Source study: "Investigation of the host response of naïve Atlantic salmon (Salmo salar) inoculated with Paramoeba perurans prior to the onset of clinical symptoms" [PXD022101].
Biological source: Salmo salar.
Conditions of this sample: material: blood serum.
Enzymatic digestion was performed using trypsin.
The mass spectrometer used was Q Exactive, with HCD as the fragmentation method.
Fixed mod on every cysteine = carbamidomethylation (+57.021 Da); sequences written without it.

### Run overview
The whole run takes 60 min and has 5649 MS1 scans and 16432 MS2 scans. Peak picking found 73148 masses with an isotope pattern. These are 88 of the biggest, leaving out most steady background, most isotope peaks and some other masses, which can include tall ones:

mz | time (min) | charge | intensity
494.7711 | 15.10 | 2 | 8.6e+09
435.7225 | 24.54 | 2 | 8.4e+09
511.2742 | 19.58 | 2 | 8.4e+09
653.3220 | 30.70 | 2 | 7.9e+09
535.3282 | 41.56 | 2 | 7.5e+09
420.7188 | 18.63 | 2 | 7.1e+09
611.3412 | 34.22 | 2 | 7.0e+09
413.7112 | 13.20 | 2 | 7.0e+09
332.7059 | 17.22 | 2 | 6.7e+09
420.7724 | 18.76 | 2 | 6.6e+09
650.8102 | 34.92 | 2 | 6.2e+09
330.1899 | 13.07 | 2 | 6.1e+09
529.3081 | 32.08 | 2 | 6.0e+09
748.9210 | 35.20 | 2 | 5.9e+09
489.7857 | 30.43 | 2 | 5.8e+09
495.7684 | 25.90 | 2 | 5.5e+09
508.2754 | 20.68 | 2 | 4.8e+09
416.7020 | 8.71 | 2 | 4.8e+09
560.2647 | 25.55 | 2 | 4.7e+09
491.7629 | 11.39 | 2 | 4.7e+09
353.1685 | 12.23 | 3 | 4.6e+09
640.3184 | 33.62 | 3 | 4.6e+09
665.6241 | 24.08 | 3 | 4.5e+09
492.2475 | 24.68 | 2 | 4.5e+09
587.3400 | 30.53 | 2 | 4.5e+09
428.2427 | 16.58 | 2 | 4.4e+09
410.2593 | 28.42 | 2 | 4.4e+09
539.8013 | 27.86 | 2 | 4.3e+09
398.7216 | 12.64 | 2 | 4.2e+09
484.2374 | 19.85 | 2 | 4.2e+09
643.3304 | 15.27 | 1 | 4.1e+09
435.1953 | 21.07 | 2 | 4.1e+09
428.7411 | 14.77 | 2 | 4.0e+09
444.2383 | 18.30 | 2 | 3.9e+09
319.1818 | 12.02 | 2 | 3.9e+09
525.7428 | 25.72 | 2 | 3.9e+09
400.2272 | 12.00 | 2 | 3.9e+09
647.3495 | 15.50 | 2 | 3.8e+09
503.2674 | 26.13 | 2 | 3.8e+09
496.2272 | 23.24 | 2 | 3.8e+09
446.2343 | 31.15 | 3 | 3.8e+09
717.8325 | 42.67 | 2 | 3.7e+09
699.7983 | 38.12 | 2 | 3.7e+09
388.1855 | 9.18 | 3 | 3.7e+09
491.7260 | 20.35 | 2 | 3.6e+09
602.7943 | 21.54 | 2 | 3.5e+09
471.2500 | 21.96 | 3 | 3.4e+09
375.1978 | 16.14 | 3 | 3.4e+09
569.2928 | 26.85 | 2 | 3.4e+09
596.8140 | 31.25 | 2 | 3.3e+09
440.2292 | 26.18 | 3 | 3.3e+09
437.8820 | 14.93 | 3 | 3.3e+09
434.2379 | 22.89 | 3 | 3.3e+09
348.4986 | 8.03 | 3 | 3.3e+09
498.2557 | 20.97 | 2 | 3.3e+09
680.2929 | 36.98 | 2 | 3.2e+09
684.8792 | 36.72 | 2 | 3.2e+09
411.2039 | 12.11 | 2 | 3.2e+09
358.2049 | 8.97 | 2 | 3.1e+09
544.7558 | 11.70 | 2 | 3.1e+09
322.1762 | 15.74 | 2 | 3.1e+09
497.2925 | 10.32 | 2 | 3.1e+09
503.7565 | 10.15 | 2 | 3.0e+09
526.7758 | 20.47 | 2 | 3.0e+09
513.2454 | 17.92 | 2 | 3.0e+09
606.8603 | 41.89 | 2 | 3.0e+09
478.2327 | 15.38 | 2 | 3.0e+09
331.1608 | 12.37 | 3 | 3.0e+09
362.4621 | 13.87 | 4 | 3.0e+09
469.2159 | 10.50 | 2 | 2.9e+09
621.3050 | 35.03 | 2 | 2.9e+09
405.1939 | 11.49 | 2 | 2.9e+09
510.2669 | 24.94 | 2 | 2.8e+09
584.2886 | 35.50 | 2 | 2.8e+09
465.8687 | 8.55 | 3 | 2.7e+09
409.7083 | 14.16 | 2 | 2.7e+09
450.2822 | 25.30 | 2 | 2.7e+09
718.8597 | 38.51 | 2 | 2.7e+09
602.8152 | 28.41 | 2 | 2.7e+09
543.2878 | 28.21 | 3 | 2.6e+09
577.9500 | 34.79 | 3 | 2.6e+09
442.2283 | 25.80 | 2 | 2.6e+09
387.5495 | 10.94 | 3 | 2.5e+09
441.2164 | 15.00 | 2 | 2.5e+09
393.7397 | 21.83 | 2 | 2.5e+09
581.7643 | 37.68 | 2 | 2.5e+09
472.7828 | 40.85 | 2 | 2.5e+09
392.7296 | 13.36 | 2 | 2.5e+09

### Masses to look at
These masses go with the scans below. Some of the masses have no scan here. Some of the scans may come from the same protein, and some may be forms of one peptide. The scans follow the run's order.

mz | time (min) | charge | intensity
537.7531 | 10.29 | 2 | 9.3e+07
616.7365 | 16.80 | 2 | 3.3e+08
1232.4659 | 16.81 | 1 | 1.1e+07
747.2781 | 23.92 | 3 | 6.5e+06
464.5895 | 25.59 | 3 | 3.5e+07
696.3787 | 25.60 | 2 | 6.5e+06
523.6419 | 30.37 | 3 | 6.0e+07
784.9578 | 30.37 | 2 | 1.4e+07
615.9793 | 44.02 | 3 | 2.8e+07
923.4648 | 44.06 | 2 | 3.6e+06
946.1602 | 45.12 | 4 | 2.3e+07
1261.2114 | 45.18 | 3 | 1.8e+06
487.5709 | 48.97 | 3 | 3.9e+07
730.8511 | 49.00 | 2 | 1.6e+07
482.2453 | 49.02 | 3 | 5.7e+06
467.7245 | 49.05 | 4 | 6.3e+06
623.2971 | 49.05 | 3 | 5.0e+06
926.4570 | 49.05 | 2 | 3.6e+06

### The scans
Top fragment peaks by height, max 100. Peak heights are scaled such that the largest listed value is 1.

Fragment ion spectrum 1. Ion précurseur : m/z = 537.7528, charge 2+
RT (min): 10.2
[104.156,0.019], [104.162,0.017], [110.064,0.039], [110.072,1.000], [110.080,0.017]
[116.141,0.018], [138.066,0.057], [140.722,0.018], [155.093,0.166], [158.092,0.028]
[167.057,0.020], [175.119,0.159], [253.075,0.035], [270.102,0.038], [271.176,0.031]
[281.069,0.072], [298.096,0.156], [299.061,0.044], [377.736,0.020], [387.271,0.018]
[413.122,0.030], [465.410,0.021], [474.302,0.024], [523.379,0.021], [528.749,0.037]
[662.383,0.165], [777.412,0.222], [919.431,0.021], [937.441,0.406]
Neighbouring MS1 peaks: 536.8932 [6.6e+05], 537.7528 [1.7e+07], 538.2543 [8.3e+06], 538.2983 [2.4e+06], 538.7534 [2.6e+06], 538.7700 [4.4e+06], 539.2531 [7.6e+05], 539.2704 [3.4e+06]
What each peak is:
175.119 → y1
387.271 → y3
474.302 → y4
662.383 → y6
777.412 → y7
937.441 → y8
298.096 → b2
413.122 → b3
158.092 → y1-NH3
271.176 → y2-NH3
919.431 → y8-H2O
270.102 → a2
528.749 → precursor-H2O++
110.072 → immonium H
Assignment: HCDSTSVIR
Certainty: 0.99
Protein: Complement C3 (LOC106595495, A0A1S3QRL5)

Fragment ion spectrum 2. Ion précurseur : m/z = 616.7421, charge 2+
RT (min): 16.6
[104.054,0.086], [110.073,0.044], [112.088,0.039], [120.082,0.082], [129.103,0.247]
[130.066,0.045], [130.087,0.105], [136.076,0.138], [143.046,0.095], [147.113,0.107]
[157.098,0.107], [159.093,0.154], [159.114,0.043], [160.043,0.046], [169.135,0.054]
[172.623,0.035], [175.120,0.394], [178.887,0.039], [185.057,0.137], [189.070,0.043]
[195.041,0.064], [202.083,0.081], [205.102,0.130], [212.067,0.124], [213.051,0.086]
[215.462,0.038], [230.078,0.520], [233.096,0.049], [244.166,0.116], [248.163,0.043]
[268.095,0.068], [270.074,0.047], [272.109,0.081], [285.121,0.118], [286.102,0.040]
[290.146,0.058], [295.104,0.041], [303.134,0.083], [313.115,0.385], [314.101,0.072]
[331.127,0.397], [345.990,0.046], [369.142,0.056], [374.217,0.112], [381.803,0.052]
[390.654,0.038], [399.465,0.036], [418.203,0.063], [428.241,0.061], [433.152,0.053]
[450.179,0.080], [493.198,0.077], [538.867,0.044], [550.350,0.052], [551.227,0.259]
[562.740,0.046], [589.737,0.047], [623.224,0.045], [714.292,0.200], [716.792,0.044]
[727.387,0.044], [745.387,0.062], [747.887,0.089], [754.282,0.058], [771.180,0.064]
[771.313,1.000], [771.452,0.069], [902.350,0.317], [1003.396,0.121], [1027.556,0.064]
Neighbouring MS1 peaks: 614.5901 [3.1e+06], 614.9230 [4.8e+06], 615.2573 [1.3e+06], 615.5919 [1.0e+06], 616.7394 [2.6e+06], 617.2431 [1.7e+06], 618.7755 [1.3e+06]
What each peak is:
175.120 → y1
290.146 → y2
450.179 → y3
551.227 → y4
714.292 → y5
771.313 → y6
902.350 → y7
1003.396 → y8
230.078 → b2
331.127 → b3
433.152 → y3-NH3
754.282 → y6-NH3
493.198 → y8-H2O++
212.067 → b2-H2O
213.051 → b2-NH3
313.115 → b3-H2O
314.101 → b3-NH3
202.083 → a2
303.134 → a3
189.070 → internal MG
205.102 → internal TM-CO
233.096 → internal TM
104.054 → immonium M
112.088 → immonium R-NH3
136.076 → immonium Y
Assignment: DNTMGYTCDR
Certainty: 0.90
Protein: Complement C3 (LOC106595495, A0A1S3QRL5)

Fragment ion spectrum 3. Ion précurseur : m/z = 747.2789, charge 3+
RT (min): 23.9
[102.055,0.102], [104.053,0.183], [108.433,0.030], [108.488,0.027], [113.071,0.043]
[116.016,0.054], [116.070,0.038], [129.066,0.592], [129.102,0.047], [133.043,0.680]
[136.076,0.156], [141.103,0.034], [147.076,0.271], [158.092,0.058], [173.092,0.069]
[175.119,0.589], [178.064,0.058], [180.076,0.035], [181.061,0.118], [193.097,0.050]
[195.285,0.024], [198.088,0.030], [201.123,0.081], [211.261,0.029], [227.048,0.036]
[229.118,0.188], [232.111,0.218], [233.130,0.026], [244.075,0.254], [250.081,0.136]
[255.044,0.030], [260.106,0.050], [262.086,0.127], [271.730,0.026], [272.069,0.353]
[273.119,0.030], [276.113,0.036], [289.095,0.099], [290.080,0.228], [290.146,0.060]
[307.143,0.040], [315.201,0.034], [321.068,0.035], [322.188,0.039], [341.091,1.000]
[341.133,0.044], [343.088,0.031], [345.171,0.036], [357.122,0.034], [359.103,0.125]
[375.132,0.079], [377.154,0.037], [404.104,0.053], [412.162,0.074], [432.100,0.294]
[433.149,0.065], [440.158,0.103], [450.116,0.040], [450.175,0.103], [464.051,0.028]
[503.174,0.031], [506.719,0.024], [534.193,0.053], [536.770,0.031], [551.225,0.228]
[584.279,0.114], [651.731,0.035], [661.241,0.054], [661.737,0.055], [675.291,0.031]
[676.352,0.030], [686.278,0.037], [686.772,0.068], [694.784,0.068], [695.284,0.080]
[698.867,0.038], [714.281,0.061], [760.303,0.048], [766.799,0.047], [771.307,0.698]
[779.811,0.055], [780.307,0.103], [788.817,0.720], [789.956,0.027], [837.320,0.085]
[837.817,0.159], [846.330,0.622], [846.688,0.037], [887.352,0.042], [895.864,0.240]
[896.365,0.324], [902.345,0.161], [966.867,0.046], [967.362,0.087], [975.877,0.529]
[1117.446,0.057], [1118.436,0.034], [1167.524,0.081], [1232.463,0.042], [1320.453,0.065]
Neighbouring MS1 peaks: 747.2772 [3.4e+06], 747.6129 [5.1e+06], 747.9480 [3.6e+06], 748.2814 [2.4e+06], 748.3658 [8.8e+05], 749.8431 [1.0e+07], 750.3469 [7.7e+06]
Relative to scan 2, the neutral mass is about 1007.35 Da heavier. The peaks in common include scan 2's y1, y2, y3, y4, y5, y6 and y7.
What each peak is:
175.119 → y1
290.146 → y2
450.175 → y3
551.225 → y4
276.113 → y4++
714.281 → y5
771.307 → y6
902.345 → y7
1117.446 → y9
1232.463 → y10
694.784 → y11++
760.303 → y12++
788.817 → y13++
846.330 → y14++
895.864 → y15++
975.877 → y16++
290.080 → b2
450.116 → b3
158.092 → y1-NH3
273.119 → y2-NH3
433.149 → y3-NH3
534.193 → y4-NH3
377.154 → y6-H2O++
686.278 → y11-NH3++
779.811 → y13-H2O++
780.307 → y13-NH3++
837.320 → y14-H2O++
837.817 → y14-NH3++
887.352 → y15-NH3++
966.867 → y16-H2O++
967.362 → y16-NH3++
272.069 → b2-H2O
432.100 → b3-H2O
661.241 → b11-NH3++
102.055 → a1
262.086 → a2
232.111 → internal CV-CO
260.106 → internal CV
321.068 → internal CC
345.171 → internal GMR
375.132 → internal CVD
104.053 → immonium M
133.043 → immonium C(cam)
136.076 → immonium Y
661.737 → b11-NH3++ 13C
695.284 → y11++ 13C
896.365 → y15++ 13C
Assignment: ECCVDGMRDNTMGYTCDR
Certainty: 0.99
Protein: Complement C3 (LOC106595495, A0A1S3QRL5)

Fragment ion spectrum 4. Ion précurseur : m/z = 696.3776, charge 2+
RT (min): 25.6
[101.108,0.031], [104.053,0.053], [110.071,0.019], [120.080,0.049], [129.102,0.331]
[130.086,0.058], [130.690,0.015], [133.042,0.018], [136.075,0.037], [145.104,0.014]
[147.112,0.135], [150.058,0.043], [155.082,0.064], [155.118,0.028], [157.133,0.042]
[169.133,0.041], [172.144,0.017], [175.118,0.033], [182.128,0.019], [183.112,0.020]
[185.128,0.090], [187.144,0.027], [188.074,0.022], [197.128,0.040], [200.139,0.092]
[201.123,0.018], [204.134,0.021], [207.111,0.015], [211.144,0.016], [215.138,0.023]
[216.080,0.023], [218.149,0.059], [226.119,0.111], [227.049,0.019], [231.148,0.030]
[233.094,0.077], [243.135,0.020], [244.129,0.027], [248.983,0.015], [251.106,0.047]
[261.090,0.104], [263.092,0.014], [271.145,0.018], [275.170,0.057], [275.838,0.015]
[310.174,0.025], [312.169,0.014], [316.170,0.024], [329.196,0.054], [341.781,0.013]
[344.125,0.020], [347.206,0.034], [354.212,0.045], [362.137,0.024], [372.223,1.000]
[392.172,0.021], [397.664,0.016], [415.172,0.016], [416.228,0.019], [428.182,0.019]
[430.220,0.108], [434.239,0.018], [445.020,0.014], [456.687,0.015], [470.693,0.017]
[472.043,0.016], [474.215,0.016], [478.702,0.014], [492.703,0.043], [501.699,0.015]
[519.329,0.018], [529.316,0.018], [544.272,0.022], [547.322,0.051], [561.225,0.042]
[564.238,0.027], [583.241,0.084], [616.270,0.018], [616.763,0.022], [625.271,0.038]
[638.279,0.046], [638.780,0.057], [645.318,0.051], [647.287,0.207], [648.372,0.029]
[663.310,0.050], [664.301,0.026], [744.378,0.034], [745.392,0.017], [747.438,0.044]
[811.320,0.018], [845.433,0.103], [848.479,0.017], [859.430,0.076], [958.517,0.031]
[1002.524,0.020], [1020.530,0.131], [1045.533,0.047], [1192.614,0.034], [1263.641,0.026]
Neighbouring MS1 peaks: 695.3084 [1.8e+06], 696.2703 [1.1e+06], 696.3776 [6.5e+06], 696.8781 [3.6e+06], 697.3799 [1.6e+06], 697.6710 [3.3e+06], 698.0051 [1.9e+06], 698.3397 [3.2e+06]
What each peak is:
147.112 → y1
218.149 → y2
275.170 → y3
372.223 → y4
544.272 → y6
645.318 → y7
744.378 → y8
845.433 → y9
958.517 → y10
1192.614 → y12
1263.641 → y13
200.139 → b2
347.206 → b3
434.239 → b4
547.322 → b5
648.372 → b6
747.438 → b7
848.479 → b8
1020.530 → b10
129.102 → y1-H2O
130.086 → y1-NH3
201.123 → y2-NH3
354.212 → y4-H2O
182.128 → b2-H2O
183.112 → b2-NH3
329.196 → b3-H2O
416.228 → b4-H2O
529.316 → b5-H2O
1002.524 → b10-H2O
101.108 → a1
172.144 → a2
519.329 → a5
155.082 → internal PG
187.144 → internal LT-CO
197.128 → internal LT-H2O
215.138 → internal LT
226.119 → internal PGA
120.080 → immonium F
Assignment: KAFSLTVTGDPGAK
Certainty: 0.99
Protein: Complement C3 (LOC106595495, A0A1S3QRL5)

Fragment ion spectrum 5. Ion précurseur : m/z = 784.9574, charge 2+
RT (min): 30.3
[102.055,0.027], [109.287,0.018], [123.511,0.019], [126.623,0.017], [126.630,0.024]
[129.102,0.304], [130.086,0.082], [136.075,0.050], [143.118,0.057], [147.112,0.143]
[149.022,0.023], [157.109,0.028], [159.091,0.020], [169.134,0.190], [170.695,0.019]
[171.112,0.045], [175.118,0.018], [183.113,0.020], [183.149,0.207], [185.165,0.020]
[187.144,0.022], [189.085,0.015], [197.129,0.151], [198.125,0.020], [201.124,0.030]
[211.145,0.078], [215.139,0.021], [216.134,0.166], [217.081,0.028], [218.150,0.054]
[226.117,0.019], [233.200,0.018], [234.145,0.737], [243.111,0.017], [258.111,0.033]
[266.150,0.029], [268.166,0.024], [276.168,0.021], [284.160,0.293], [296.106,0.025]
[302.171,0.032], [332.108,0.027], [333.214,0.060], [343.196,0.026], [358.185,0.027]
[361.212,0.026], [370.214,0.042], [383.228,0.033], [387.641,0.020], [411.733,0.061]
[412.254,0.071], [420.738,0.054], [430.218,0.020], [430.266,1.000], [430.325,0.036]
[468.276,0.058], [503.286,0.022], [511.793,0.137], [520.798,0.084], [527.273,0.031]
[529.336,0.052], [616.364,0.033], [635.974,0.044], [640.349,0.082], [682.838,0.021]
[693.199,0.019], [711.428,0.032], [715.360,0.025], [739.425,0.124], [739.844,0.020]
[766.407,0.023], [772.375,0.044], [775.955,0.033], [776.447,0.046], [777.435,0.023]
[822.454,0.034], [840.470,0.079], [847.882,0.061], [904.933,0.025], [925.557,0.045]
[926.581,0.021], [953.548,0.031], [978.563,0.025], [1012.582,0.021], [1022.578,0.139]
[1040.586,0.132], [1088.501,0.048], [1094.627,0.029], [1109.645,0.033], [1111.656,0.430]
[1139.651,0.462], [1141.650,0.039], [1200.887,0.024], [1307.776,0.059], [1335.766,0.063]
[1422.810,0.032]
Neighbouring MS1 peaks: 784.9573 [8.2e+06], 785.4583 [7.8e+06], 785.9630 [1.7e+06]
What each peak is:
147.112 → y1
234.145 → y2
333.214 → y3
430.266 → y4
529.336 → y5
616.364 → y6
527.273 → b5
640.349 → b6
739.425 → b7
370.214 → b7++
840.470 → b8
420.738 → b8++
953.548 → b9
1040.586 → b10
520.798 → b10++
1139.651 → b11
1335.766 → b13
1422.810 → b14
129.102 → y1-H2O
130.086 → y1-NH3
216.134 → y2-H2O
412.254 → y4-H2O
361.212 → b7-H2O++
822.454 → b8-H2O
411.733 → b8-H2O++
468.276 → b9-H2O++
1022.578 → b10-H2O
511.793 → b10-H2O++
711.428 → a7
925.557 → a9
1111.656 → a11
1307.776 → a13
775.955 → precursor-H2O++
776.447 → precursor-NH3++
169.134 → internal VP-CO
183.113 → internal VT-H2O
187.144 → internal TL-CO
197.129 → internal VP
201.124 → internal VT
215.139 → internal TL
243.111 → internal GNA
266.150 → internal SVP-H2O
284.160 → internal SVP
302.171 → internal TLS
383.228 → internal SVPV
Assignment: RQGNALVTLSVPVSK
Certainty: 0.99
Protein: Complement C3 (LOC106595495, A0A1S3QRL5)

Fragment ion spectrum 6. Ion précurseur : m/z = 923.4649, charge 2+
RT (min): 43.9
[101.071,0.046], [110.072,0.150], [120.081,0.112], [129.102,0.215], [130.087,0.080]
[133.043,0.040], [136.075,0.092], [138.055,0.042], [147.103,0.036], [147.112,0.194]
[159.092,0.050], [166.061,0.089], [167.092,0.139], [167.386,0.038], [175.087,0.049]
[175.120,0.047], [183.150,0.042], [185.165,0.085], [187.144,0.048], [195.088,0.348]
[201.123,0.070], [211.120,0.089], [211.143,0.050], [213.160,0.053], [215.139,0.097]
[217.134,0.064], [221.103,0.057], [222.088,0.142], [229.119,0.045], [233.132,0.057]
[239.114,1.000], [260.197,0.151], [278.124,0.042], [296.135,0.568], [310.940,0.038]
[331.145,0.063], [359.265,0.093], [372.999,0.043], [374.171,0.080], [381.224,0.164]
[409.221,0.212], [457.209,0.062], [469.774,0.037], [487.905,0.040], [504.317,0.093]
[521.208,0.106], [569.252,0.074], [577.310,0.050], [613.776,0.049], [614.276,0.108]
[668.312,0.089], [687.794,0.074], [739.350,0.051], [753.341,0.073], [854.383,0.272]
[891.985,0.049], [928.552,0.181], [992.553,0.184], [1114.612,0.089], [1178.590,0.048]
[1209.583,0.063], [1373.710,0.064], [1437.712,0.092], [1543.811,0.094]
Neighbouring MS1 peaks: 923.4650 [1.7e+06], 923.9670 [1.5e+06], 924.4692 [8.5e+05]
What each peak is:
147.112 → y1
260.197 → y2
359.265 → y3
992.553 → y8
1437.712 → y12
239.114 → b2
296.135 → b3
409.221 → b4
569.252 → b5
668.312 → b6
739.350 → b7
854.383 → b8
614.276 → b11++
687.794 → b12++
129.102 → y1-H2O
130.087 → y1-NH3
928.552 → y8-CH4SO
1114.612 → y10-CH4SO
1373.710 → y12-CH4SO
1543.811 → y14-CH4SO
221.103 → b2-H2O
278.124 → b3-H2O
211.120 → a2
381.224 → a4
167.092 → internal HG-CO
185.165 → internal IV-CO
195.088 → internal HG
213.160 → internal IV
331.145 → internal GIC
374.171 → internal PFE
521.208 → internal PFEM(+15.99)
110.072 → immonium H
120.081 → immonium F
133.043 → immonium C(cam)
Assignment: THGICVADPFEM(+15.99)IVLK
Certainty: 0.99
Protein: Complement C3 (LOC106595495, A0A1S3QRL5)

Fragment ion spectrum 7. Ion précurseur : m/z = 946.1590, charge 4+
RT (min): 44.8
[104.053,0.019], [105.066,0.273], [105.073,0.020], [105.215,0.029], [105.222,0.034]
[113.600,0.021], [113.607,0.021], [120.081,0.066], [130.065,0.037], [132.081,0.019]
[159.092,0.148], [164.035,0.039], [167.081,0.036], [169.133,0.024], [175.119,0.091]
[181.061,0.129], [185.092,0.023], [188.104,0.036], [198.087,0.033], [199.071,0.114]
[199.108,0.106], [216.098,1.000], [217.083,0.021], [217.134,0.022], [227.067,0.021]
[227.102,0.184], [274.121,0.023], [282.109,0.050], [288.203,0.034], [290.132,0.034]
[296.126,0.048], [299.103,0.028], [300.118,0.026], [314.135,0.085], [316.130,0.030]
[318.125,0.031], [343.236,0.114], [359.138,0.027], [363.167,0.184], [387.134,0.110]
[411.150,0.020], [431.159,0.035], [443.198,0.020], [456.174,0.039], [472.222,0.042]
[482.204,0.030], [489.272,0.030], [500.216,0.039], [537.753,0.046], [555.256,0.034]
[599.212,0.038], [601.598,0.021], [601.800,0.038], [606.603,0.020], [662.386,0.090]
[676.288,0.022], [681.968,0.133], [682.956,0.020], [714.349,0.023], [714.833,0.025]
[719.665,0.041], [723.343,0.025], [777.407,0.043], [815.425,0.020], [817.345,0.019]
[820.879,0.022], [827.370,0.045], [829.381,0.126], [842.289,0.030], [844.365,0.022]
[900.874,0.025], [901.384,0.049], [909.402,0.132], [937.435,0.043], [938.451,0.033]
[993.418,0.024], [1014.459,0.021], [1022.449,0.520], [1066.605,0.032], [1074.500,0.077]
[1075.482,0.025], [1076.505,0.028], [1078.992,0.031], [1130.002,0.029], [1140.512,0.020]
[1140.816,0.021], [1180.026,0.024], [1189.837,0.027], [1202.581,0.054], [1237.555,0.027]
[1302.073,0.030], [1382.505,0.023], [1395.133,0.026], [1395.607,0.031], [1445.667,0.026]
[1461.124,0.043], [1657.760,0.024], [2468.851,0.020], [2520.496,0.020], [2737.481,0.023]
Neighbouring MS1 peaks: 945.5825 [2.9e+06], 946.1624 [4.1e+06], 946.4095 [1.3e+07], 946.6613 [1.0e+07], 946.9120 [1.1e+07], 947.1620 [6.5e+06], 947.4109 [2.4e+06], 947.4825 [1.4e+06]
Relative to scan 1, this peptide measures about 2707.12 Da heavier. Recurring here: scan 1's y1, y6, y7 and y8.
What each peak is:
175.119 → y1
288.203 → y2
662.386 → y6
777.407 → y7
937.435 → y8
1074.500 → y9
537.753 → y9++
1202.581 → y10
601.800 → y10++
1445.667 → y12
723.343 → y12++
1657.760 → y14
829.381 → y14++
909.402 → y15++
606.603 → y15+++
1022.449 → y17++
681.968 → y17+++
1078.992 → y18++
719.665 → y18+++
1180.026 → y20++
1237.555 → y21++
1302.073 → y22++
1395.133 → y23++
1140.512 → y28+++
216.098 → b2
363.167 → b3
676.288 → b6
993.418 → b8
714.349 → y12-H2O++
714.833 → y12-NH3++
820.879 → y14-NH3++
900.874 → y15-NH3++
198.087 → b2-H2O
199.071 → b2-NH3
443.198 → b4-NH3
844.365 → b7-H2O
188.104 → a2
199.108 → internal PE-CO
217.083 → internal ES
227.102 → internal PE
274.121 → internal SW
290.132 → internal WM-CO
296.126 → internal PES-H2O
314.135 → internal PES
316.130 → internal WE
318.125 → internal WM
387.134 → internal PEC
431.159 → internal WED
456.174 → internal PDQD
500.216 → internal PESW
599.212 → internal PECPD
104.053 → immonium M
120.081 → immonium F
159.092 → immonium W
901.384 → y15-NH3++ 13C
Assignment: SQFPESWMWEDTTLPECPDQDKHCDSTSVIR
Certainty: 0.99
Protein: Complement C3 (LOC106595495, A0A1S3QRL5)

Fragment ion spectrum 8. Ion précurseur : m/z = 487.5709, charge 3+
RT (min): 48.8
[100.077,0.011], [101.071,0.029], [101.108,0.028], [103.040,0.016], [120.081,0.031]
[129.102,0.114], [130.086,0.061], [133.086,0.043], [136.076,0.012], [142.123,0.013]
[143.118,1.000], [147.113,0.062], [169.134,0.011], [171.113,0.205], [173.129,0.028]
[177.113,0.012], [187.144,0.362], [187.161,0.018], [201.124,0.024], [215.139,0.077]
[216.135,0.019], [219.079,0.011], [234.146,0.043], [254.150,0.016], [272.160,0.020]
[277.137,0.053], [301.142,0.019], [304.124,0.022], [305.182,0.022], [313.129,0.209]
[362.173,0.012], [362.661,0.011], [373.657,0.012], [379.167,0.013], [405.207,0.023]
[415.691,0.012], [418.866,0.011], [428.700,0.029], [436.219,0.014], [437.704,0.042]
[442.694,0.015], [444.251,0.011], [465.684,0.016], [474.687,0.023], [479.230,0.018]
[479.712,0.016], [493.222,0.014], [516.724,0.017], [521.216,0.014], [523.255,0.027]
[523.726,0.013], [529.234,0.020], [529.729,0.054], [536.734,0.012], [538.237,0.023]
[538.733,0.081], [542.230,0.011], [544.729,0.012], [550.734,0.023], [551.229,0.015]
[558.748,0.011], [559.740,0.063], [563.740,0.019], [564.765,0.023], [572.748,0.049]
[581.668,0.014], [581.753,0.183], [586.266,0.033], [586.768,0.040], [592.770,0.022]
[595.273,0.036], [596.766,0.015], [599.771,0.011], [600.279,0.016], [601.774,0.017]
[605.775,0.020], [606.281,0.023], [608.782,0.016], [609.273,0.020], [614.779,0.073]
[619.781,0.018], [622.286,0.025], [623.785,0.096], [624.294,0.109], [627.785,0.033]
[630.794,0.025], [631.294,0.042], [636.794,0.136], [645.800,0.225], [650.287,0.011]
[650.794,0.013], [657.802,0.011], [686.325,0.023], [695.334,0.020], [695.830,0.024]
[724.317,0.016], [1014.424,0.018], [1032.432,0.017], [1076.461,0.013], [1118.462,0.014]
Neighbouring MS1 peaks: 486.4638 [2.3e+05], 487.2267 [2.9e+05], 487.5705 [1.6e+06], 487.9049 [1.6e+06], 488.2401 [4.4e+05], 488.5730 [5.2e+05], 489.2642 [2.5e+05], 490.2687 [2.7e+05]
What each peak is:
147.113 → y1
234.146 → y2
305.182 → y3
436.219 → y4
523.255 → y5
1076.461 → y10
538.733 → y10++
595.273 → y11++
645.800 → y12++
695.334 → y13++
171.113 → b2
272.160 → b3
724.317 → b7
129.102 → y1-H2O
130.086 → y1-NH3
216.135 → y2-H2O
529.729 → y10-H2O++
586.266 → y11-H2O++
586.768 → y11-NH3++
636.794 → y12-H2O++
686.325 → y13-H2O++
254.150 → b3-H2O
143.118 → a2
173.129 → internal VT-CO
187.144 → internal TI-CO
201.124 → internal VT
215.139 → internal TI
219.079 → internal SM
101.108 → immonium K
695.830 → y13++ 13C
Assignment: AVTISDVITSMASK with a calcium ion in place of two protons (+37.947 Da); the site is not settled
Certainty: 0.90
Protein: Complement C3 (LOC106595495, A0A1S3QRL5)

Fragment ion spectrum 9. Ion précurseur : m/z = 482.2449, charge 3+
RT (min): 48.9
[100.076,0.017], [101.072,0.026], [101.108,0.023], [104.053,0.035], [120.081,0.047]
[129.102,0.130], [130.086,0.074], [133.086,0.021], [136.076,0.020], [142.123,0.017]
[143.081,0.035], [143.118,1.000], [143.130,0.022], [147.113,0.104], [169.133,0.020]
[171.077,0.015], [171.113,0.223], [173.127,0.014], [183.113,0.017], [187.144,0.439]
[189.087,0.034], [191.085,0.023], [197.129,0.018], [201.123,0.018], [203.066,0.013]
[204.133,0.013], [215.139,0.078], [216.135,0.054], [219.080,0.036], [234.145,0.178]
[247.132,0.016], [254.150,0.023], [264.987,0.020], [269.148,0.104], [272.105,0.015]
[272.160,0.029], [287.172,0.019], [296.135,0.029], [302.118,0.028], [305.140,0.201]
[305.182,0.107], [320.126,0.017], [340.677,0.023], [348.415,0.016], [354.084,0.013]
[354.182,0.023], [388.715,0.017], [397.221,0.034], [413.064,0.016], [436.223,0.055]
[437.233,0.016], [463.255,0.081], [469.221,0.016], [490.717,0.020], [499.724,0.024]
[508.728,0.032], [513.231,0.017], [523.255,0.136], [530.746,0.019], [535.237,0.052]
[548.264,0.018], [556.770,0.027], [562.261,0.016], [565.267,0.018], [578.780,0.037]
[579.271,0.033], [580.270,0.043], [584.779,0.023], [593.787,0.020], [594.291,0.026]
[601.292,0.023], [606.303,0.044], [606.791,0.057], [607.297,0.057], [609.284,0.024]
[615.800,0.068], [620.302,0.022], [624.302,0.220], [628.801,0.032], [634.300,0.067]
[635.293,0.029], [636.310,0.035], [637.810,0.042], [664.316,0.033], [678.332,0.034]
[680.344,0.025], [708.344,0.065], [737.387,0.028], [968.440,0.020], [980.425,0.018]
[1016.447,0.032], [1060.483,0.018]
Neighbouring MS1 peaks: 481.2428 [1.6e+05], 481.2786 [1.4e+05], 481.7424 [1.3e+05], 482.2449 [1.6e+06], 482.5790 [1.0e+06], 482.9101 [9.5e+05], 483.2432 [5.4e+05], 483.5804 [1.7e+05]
Relative to scan 8, the neutral mass is about 15.98 Da lighter. The peaks in common include scan 8's b2, b3, y1, y2, y3, y4 and y5. Moved by the same mass, divided by the ion's charge: scan 8's b7 to 708.344, y10 to 1060.483, y10++ to 530.746, y12++ to 637.810.
What each peak is:
147.113 → y1
234.145 → y2
305.182 → y3
436.223 → y4
523.255 → y5
624.302 → y6
737.387 → y7
1060.483 → y10
530.746 → y10++
637.810 → y12++
171.113 → b2
272.160 → b3
609.284 → b6
708.344 → b7
129.102 → y1-H2O
130.086 → y1-NH3
216.135 → y2-H2O
287.172 → y3-H2O
578.780 → y11-NH3++
254.150 → b3-H2O
143.118 → a2
171.077 → internal TS-H2O
173.127 → internal VT-CO
183.113 → internal VT-H2O
187.144 → internal TI-CO
189.087 → internal TS
191.085 → internal SM-CO
197.129 → internal TI-H2O
201.123 → internal VT
215.139 → internal TI
219.080 → internal SM
302.118 → internal TSM-H2O
320.126 → internal TSM
101.108 → immonium K
104.053 → immonium M
Assignment: AVTISDVITSMASK plus a sodium ion in place of a proton (+21.982 Da), site not determined
Certainty: 0.90
Protein: Complement C3 (LOC106595495, A0A1S3QRL5)

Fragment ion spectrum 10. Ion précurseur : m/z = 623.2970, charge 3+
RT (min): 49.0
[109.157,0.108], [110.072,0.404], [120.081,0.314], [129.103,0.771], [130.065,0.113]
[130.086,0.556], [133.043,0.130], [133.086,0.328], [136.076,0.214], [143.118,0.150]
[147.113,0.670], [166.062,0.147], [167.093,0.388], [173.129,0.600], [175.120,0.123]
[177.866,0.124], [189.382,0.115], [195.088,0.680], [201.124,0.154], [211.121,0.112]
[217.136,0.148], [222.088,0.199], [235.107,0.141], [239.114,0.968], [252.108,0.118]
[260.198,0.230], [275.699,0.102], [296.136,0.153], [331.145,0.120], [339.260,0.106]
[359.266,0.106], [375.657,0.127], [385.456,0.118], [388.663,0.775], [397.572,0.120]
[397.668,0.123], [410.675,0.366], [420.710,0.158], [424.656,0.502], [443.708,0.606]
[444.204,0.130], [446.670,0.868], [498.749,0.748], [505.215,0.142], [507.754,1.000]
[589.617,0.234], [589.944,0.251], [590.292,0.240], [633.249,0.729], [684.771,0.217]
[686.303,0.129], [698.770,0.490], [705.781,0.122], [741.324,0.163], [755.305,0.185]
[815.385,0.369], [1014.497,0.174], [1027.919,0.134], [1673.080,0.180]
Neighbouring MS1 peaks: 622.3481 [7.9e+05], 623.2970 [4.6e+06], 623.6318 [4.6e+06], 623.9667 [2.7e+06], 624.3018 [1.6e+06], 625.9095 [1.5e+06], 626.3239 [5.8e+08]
Relative to scan 6, the neutral mass is about 21.95 Da heavier. Shared peaks include that scan's b2, b3, y1, y2 and y3. Moved by the same mass, divided by the ion's charge: scan 6's b12++ to 698.770, y8 to 1014.497.
What each peak is:
147.113 → y1
260.198 → y2
359.266 → y3
1014.497 → y8
507.754 → y8++
815.385 → y14++
589.617 → y15+++
239.114 → b2
296.136 → b3
633.249 → b11++
698.770 → b12++
755.305 → b13++
129.103 → y1-H2O
130.086 → y1-NH3
498.749 → y8-H2O++
211.121 → a2
167.093 → internal HG-CO
195.088 → internal HG
331.145 → internal GIC
110.072 → immonium H
120.081 → immonium F
133.043 → immonium C(cam)
Assignment: THGICVADPFEMIVLK plus a calcium ion in place of two protons (+37.947 Da), site not determined
Certainty: 0.90
Protein: Complement C3 (LOC106595495, A0A1S3QRL5)

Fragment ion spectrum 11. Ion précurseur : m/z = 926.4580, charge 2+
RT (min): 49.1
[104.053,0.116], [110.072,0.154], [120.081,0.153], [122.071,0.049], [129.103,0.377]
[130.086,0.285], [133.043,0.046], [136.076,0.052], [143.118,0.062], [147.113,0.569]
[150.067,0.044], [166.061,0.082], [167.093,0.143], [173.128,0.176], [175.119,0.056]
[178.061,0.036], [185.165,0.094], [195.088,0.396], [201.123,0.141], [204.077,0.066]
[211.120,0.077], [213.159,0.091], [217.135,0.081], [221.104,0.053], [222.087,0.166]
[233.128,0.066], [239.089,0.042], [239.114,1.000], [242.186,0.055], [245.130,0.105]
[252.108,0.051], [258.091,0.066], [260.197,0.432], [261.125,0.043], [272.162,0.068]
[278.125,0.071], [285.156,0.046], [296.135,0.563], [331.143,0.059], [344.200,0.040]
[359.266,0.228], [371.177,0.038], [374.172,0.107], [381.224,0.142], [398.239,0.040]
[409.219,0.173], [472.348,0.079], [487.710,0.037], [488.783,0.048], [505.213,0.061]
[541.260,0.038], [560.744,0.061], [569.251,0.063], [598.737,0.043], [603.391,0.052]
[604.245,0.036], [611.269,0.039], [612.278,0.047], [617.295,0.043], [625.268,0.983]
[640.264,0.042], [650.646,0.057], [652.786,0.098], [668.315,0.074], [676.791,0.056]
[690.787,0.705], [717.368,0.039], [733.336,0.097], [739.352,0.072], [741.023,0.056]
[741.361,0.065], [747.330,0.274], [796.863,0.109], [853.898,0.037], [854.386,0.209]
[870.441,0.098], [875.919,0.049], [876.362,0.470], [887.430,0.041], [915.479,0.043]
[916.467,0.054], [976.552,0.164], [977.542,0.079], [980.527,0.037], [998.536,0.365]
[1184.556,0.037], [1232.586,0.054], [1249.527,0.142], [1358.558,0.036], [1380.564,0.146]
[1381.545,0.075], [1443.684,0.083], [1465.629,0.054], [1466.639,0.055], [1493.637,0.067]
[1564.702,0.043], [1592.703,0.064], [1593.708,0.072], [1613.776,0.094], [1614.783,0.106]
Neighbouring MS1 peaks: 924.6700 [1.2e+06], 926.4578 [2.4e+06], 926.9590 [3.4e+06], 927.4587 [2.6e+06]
What each peak is: none made
Assignment: no reliable match

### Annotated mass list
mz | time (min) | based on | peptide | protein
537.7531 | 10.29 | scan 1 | HCDSTSVIR | Complement C3 (A0A1S3QRL5)
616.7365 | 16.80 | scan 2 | DNTMGYTCDR | Complement C3 (A0A1S3QRL5)
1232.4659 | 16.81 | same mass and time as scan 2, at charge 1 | DNTMGYTCDR | Complement C3 (A0A1S3QRL5)
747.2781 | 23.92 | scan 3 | ECCVDGMRDNTMGYTCDR | Complement C3 (A0A1S3QRL5)
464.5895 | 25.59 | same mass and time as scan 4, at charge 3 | KAFSLTVTGDPGAK | Complement C3 (A0A1S3QRL5)
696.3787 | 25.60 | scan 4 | KAFSLTVTGDPGAK | Complement C3 (A0A1S3QRL5)
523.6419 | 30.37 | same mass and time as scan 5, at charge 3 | RQGNALVTLSVPVSK | Complement C3 (A0A1S3QRL5)
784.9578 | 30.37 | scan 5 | RQGNALVTLSVPVSK | Complement C3 (A0A1S3QRL5)
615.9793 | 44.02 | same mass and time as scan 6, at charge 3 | THGICVADPFEM(+15.99)IVLK | Complement C3 (A0A1S3QRL5)
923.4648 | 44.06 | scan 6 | THGICVADPFEM(+15.99)IVLK | Complement C3 (A0A1S3QRL5)
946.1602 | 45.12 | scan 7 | SQFPESWMWEDTTLPECPDQDKHCDSTSVIR | Complement C3 (A0A1S3QRL5)
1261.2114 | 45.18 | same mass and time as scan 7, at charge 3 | SQFPESWMWEDTTLPECPDQDKHCDSTSVIR | Complement C3 (A0A1S3QRL5)
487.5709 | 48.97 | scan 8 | AVTISDVITSMASK, carrying a calcium ion in place of two protons (+37.947 Da) at an undetermined site | Complement C3 (A0A1S3QRL5)
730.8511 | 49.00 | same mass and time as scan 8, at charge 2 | AVTISDVITSMASK with a calcium ion in place of two protons (+37.947 Da) (unlocalised) | Complement C3 (A0A1S3QRL5)
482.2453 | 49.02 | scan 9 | AVTISDVITSMASK with a sodium ion in place of a proton (+21.982 Da); the site is not settled | Complement C3 (A0A1S3QRL5)
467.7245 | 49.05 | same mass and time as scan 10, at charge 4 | THGICVADPFEMIVLK, carrying a calcium ion in place of two protons (+37.947 Da) at an undetermined site | Complement C3 (A0A1S3QRL5)
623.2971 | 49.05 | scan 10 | THGICVADPFEMIVLK plus a calcium ion in place of two protons (+37.947 Da), site not determined | Complement C3 (A0A1S3QRL5)
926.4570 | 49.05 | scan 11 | unassigned | -

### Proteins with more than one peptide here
- Scans 1, 2, 3, 4, 5, 6, 7, 8, 9 and 10: 8 peptides of Complement C3 (LOC106595495, A0A1S3QRL5). These scans cover residues 515-529, 580-593, 672-685, 692-709, 766-796 and 817-832 of its 1664 residues.